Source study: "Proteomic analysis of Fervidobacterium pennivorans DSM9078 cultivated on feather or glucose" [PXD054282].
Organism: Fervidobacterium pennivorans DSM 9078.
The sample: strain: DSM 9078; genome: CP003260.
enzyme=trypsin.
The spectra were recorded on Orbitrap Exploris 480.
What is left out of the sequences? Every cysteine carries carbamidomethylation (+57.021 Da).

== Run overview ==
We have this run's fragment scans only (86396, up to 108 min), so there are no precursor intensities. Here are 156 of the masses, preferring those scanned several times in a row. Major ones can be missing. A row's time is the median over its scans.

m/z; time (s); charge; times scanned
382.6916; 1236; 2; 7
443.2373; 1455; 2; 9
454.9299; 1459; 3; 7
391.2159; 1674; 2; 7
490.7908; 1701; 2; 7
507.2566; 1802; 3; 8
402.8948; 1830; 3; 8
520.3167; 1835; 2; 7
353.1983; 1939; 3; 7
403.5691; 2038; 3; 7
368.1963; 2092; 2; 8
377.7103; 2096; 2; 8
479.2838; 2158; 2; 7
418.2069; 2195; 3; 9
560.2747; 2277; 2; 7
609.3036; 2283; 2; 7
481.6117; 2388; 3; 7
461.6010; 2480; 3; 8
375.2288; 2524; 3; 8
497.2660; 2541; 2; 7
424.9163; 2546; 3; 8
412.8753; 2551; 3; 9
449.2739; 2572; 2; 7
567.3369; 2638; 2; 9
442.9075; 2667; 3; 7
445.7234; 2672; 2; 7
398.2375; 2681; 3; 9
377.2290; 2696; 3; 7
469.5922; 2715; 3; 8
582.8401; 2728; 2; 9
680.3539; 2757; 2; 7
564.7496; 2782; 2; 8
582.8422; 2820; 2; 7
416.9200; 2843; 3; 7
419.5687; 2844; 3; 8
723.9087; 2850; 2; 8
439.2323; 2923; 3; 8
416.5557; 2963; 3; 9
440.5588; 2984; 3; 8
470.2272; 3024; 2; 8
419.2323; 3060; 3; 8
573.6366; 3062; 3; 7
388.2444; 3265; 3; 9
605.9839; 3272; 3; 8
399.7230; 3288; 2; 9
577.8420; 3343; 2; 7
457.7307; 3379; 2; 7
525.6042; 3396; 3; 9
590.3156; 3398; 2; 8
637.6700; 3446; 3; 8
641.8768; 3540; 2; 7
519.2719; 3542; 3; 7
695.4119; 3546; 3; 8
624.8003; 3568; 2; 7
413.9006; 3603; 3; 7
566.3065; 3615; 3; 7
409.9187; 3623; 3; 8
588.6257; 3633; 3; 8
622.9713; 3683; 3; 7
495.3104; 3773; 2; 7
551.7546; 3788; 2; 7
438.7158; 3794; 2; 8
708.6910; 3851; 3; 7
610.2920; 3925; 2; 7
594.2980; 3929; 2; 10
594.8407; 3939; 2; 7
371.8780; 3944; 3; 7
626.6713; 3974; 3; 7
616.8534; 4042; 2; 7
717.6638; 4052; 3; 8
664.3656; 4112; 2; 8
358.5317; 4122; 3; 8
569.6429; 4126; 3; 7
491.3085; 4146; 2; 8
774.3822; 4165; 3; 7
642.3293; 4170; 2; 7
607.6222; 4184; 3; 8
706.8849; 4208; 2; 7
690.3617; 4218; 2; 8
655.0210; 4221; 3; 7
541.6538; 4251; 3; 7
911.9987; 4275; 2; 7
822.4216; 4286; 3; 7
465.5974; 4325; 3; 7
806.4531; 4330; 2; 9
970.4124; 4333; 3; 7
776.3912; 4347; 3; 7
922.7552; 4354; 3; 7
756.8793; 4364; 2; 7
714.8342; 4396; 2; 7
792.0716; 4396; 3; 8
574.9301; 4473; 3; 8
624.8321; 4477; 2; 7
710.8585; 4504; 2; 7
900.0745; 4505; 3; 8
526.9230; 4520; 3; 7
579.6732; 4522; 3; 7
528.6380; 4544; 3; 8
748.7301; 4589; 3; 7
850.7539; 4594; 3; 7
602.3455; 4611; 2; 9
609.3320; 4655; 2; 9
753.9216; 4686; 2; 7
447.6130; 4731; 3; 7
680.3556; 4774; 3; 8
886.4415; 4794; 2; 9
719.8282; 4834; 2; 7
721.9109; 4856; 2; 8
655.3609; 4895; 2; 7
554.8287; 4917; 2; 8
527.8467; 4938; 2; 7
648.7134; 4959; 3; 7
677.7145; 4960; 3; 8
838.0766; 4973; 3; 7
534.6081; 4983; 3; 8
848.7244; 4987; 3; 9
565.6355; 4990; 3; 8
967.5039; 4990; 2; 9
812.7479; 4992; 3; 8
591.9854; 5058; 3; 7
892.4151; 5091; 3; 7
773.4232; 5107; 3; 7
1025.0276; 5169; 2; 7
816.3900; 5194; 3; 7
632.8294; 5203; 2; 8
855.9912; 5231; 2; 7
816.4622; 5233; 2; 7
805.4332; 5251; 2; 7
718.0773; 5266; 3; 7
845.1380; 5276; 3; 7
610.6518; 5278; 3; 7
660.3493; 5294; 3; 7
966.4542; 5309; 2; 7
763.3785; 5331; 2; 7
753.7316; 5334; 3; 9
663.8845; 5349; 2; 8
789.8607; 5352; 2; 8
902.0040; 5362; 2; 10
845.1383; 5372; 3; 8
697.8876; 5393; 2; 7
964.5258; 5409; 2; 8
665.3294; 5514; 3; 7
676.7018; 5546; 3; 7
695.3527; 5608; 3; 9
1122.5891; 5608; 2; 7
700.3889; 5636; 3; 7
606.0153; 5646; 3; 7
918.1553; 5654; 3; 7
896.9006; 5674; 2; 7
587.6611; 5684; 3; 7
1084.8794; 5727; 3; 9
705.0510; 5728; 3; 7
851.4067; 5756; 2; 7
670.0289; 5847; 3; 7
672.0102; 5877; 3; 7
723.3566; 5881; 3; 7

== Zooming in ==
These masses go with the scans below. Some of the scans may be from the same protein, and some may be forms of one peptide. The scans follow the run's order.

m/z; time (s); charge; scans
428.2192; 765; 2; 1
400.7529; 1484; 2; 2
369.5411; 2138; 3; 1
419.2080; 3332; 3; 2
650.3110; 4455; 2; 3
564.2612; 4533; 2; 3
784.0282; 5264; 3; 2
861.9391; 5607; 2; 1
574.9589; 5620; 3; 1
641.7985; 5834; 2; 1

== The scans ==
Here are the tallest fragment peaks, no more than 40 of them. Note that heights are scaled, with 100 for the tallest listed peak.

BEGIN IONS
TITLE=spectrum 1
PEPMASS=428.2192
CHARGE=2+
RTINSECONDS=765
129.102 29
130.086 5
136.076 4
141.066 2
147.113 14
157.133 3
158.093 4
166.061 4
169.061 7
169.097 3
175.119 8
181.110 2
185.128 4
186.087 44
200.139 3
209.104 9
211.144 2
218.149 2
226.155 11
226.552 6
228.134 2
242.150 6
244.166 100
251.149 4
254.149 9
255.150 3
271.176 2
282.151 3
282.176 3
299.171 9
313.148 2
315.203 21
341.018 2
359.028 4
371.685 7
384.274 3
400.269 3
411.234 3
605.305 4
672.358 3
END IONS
Annotated peaks: no assignments
Candidate sequences: unassigned

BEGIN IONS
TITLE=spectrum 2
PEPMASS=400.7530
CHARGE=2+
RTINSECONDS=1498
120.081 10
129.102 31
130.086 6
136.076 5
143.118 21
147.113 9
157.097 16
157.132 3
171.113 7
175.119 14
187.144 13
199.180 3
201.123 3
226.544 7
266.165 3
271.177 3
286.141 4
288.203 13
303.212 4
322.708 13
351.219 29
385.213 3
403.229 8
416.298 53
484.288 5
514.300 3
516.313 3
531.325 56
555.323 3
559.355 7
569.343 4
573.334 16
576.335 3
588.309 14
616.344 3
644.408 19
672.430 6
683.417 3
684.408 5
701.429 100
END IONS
Annotated peaks:
m/z 701.429: y6
m/z 531.325: y4
m/z 416.298: y3
m/z 129.102: a2
m/z 351.219: y6^2+
m/z 143.118: internal-GI-28
m/z 644.408: y5
m/z 157.097: b2
m/z 322.708: y5^2+
m/z 147.113: y1
m/z 171.113: internal-GI
m/z 130.086: y1-17
m/z 684.408: y6-17
m/z 303.212: y2
m/z 286.141: internal-GID
m/z 683.417: y6-18
m/z 266.165: y4^2+
m/z 514.300: y4-17
Candidate sequences:
1. VGIDLRK - very high

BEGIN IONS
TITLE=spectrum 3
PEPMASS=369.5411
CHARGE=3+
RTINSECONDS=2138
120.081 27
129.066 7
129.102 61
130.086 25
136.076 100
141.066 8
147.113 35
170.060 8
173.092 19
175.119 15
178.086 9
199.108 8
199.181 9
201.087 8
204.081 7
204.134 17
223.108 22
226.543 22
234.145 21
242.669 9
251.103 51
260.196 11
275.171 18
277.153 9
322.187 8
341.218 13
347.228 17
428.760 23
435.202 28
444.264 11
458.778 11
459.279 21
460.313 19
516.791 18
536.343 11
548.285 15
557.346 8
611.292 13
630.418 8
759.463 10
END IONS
Annotated peaks:
m/z 136.076: imm Y
m/z 129.102: y1-18
m/z 251.103: b2
m/z 147.113: y1
m/z 130.086: y1-17
m/z 428.760: y7^2+
m/z 223.108: a2
m/z 759.463: y6
m/z 630.418: y5
Candidate sequences:
1. YSPEKLLEK - very high
Probable co-eluting peptide: MKAIILCAGK/3 at m/z 368.88, with y2 204.134, y3 275.171, y4 435.202, b4 444.264, y5 548.285, b5 557.346

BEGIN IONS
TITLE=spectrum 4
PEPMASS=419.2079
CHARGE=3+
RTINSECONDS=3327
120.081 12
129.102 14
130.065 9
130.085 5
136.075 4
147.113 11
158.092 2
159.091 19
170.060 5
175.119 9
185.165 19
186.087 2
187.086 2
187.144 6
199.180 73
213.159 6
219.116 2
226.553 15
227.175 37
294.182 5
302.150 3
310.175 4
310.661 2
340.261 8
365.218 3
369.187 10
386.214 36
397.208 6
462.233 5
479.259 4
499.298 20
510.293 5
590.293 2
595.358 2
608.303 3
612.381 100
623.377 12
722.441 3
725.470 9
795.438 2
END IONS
Annotated peaks:
m/z 159.091: imm W
m/z 129.102: y1-18
m/z 120.081: imm F
m/z 147.113: y1
m/z 130.085: y1-17
m/z 294.182: y2
m/z 462.233: b4
m/z 479.259: y4
m/z 608.303: y5
m/z 365.218: y3
m/z 590.293: y5-18
Candidate sequences:
1. KEGFWENAFK - high
Probable co-eluting peptide: LVILSYK/2 at m/z 418.27, with b2 213.159, y2 310.175, y3 397.208, y4 510.293, y5 623.377, y6 722.441

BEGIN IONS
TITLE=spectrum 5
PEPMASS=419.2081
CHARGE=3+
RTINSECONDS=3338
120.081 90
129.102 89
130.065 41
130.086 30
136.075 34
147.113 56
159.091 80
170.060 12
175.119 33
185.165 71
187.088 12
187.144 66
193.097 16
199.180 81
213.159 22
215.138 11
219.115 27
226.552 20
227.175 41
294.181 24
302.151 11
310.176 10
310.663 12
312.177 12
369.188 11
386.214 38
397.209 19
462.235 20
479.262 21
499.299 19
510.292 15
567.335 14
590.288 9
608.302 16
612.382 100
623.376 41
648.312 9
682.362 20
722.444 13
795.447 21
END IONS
Same precursor as scan 4 and at about the same time. Recurring here: scan 4's b4, y1, y2, y4 and y5.
Annotated peaks:
m/z 120.081: imm F
m/z 129.102: y1-18
m/z 159.091: imm W
m/z 147.113: y1
m/z 130.086: y1-17
m/z 294.181: y2
m/z 479.262: y4
m/z 462.235: b4
m/z 608.302: y5
m/z 590.288: y5-18
m/z 648.312: b5
Candidate sequences:
1. KEGFWENAFK - very high
Probable co-eluting peptide: LVILSYK/2 at m/z 418.27, with b2 213.159, y2 310.176, y3 397.209, y4 510.292, y5 623.376, y6 722.444

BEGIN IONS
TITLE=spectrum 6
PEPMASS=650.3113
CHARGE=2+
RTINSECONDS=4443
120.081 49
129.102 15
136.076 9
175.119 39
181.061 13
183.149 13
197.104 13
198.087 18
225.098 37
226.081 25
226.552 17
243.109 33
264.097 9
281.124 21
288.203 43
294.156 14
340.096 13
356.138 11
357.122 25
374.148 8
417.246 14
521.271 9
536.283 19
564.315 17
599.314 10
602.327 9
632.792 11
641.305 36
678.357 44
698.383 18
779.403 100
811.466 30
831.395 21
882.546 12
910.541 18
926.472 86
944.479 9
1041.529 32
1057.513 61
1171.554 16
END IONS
Annotated peaks:
m/z 779.403: y6
m/z 926.472: y7
m/z 1057.513: y8
m/z 120.081: imm F
m/z 678.357: y5
m/z 288.203: y2
m/z 175.119: y1
m/z 225.098: b2-18
m/z 641.305: parent-18^2+
m/z 243.109: b2
m/z 357.122: b3-17
m/z 226.081: b2-17
m/z 564.315: y4
m/z 1171.554: y9
m/z 417.246: y3
m/z 356.138: b3-18
m/z 374.148: b3
Candidate sequences:
1. QNMFTNFEIR - very high

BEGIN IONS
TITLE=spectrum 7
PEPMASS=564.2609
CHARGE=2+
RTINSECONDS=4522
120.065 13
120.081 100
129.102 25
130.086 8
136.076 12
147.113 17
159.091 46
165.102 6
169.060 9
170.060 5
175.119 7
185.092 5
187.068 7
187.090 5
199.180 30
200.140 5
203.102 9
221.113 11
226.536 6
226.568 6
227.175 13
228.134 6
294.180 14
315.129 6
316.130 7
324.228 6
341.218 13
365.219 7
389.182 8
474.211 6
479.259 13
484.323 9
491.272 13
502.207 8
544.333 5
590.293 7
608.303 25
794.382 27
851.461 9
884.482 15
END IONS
Compared with scan 4, the neutral mass is about 128.09 Da lighter. Recurring here: that scan's y1, y2, y3, y4 and y5.
Annotated peaks:
m/z 120.081: imm F
m/z 159.091: imm W
m/z 794.382: y6
m/z 129.102: y1-18
m/z 608.303: y5
m/z 147.113: y1
m/z 294.180: y2
m/z 479.259: y4
m/z 169.060: b2-18
m/z 389.182: y6-17^2+
m/z 130.086: y1-17
m/z 502.207: b4-18
m/z 590.293: y5-18
m/z 187.068: b2
m/z 365.219: y3
m/z 316.130: b3-18
m/z 315.129: internal-ENA
Candidate sequences:
1. EGFWENAFK - very high

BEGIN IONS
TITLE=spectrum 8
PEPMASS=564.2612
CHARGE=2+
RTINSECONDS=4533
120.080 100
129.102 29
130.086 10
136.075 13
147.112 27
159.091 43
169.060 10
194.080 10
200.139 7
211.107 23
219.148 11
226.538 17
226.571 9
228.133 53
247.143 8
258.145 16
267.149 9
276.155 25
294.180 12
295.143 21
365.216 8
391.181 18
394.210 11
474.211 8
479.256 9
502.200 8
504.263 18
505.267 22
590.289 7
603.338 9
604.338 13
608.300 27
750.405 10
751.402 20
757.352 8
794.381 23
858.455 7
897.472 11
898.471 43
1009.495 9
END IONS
Same precursor as scan 7 and at about the same time. Shared peaks include scan 7's y1, y2, y3, y4, y5 and y6.
Annotated peaks:
m/z 120.080: imm F
m/z 159.091: imm W
m/z 129.102: y1-18
m/z 608.300: y5
m/z 147.112: y1
m/z 794.381: y6
m/z 294.180: y2
m/z 130.086: y1-17
m/z 169.060: b2-18
m/z 479.256: y4
m/z 365.216: y3
m/z 502.200: b4-18
m/z 590.289: y5-18
Candidate sequences:
1. EGFWENAFK - very high

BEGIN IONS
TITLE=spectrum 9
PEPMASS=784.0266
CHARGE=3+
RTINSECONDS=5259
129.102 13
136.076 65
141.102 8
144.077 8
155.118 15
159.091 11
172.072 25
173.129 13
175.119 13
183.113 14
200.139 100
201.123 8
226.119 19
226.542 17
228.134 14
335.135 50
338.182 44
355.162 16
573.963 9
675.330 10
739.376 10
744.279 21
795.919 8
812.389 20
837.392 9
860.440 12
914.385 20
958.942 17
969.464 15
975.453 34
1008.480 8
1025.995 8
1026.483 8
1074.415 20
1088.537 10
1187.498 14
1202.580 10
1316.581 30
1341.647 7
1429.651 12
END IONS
Annotated peaks:
m/z 136.076: imm Y
m/z 335.135: b3
m/z 975.453: y7
m/z 172.072: b2
m/z 812.389: y6
m/z 958.942: y15^2+
m/z 175.119: y1
m/z 159.091: imm W
m/z 675.330: y5
m/z 1202.580: y9
m/z 1088.537: y8
m/z 837.392: y13^2+
m/z 144.077: a2
m/z 1008.480: y16^2+
Candidate sequences:
1. NGYVGWDELNNIYHEELER - very high

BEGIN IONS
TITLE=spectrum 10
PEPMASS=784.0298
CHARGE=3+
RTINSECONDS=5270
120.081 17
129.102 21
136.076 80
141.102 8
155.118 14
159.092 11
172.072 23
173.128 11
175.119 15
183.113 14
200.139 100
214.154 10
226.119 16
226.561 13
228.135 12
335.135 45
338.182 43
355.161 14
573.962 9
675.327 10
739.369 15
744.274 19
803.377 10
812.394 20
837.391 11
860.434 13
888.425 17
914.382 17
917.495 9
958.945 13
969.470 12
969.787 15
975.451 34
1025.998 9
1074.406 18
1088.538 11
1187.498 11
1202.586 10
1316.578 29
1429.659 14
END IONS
The same precursor as scan 9 and at about the same time. Shared peaks include scan 9's y1, y5, y6, y7, y8, y9, y13^2+ and y15^2+.
Annotated peaks:
m/z 136.076: imm Y
m/z 335.135: b3
m/z 975.451: y7
m/z 172.072: b2
m/z 812.394: y6
m/z 175.119: y1
m/z 958.945: y15^2+
m/z 159.092: imm W
m/z 1088.538: y8
m/z 837.391: y13^2+
m/z 675.327: y5
m/z 1202.586: y9
Candidate sequences:
1. NGYVGWDELNNIYHEELER - very high

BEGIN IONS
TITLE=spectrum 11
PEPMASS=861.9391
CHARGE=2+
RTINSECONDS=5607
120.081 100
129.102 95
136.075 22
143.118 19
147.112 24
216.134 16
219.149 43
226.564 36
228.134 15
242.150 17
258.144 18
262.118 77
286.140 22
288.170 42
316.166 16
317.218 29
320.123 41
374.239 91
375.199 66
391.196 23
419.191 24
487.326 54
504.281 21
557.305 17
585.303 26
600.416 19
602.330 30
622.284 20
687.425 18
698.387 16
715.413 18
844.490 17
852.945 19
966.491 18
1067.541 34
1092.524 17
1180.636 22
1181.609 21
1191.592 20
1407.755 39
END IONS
Annotated peaks:
m/z 120.081: imm F
m/z 219.149: a2
m/z 419.191: b4
m/z 391.196: a4
m/z 286.140: internal-DGL
m/z 1191.592: y10
m/z 622.284: y5
m/z 852.945: parent-18^2+
m/z 258.144: y2-17
m/z 1092.524: y9
Candidate sequences:
1. FVDGLVEELVAM(+15.99)EKQ - high

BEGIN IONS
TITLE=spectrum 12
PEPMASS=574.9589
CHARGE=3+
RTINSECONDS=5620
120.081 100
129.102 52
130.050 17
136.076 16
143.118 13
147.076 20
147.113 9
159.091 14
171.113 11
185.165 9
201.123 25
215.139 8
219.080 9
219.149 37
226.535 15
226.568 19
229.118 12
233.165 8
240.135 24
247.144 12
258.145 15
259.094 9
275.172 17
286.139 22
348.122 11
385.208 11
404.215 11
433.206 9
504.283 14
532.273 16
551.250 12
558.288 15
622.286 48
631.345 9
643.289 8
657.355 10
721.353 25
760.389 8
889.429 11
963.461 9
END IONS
Annotated peaks:
m/z 120.081: imm F
m/z 622.286: y5
m/z 219.149: a2
m/z 201.123: internal-VE-28
m/z 721.353: y6
m/z 286.139: internal-DGL
m/z 147.076: y1
m/z 130.050: y1-17
m/z 275.172: y2
m/z 532.273: b5
m/z 258.145: y2-17
m/z 558.288: y5-64
m/z 504.283: a5
m/z 143.118: internal-GL-28
m/z 551.250: y4
m/z 229.118: internal-VE
m/z 247.144: b2
m/z 385.208: internal-VDGL
m/z 171.113: internal-GL
m/z 348.122: internal-AM(+15.99)E
m/z 889.429: b8
m/z 404.215: y3
m/z 657.355: y6-64
m/z 259.094: internal-EE
m/z 631.345: b6
m/z 219.080: internal-AM(+15.99)
m/z 760.389: b7
Candidate sequences:
1. FVDGLVEELVAM(+15.99)EKQ - very high

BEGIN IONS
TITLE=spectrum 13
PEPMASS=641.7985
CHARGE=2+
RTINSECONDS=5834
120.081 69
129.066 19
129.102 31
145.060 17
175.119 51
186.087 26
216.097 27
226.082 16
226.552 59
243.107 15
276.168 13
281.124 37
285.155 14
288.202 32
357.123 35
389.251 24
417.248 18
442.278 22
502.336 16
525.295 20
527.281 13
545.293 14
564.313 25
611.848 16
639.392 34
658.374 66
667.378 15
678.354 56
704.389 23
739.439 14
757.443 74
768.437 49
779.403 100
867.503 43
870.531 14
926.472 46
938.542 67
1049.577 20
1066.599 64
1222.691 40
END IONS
Against scan 6, this peptide measures about 17.03 Da lighter. Shared peaks include that scan's y1, y2, y3, y4, y5, y6 and y7. Shifted by that mass: that scan's b2 to 226.082, b3 to 357.123.
Annotated peaks:
m/z 779.403: y6
m/z 120.081: imm F
m/z 678.354: y5
m/z 175.119: y1
m/z 926.472: y7
m/z 357.123: b3
m/z 288.202: y2
m/z 564.313: y4
m/z 417.248: y3
m/z 226.082: b2
Candidate sequences:
1. (-17.03)-QNMFTNFEIR - very high

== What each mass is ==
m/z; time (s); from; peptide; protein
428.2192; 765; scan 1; unlabelled; -
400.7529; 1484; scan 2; VGIDLRK; Oligoendopeptidase F (H9UDJ5)
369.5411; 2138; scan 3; YSPEKLLEK; Oligoendopeptidase F (H9UDJ5)
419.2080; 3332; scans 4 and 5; KEGFWENAFK; Oligoendopeptidase F (H9UDJ5)
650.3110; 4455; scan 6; QNMFTNFEIR; Oligoendopeptidase F (H9UDJ5)
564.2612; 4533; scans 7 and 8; EGFWENAFK; Oligoendopeptidase F (H9UDJ5)
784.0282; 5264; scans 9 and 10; NGYVGWDELNNIYHEELER; Oligoendopeptidase F (H9UDJ5)
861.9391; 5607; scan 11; FVDGLVEELVAM(+15.99)EKQ; Oligoendopeptidase F (H9UDJ5)
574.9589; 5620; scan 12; FVDGLVEELVAM(+15.99)EKQ; Oligoendopeptidase F (H9UDJ5)
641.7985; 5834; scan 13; (-17.03)-QNMFTNFEIR; Oligoendopeptidase F (H9UDJ5)

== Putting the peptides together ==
- Scans 2, 3, 4, 5, 6, 7, 8, 9, 10, 11, 12 and 13: 7 peptides of Oligoendopeptidase F (Ferpe_1520, H9UDJ5). These scans cover residues 437-446, 454-472 and 539-578 of its 578 residues.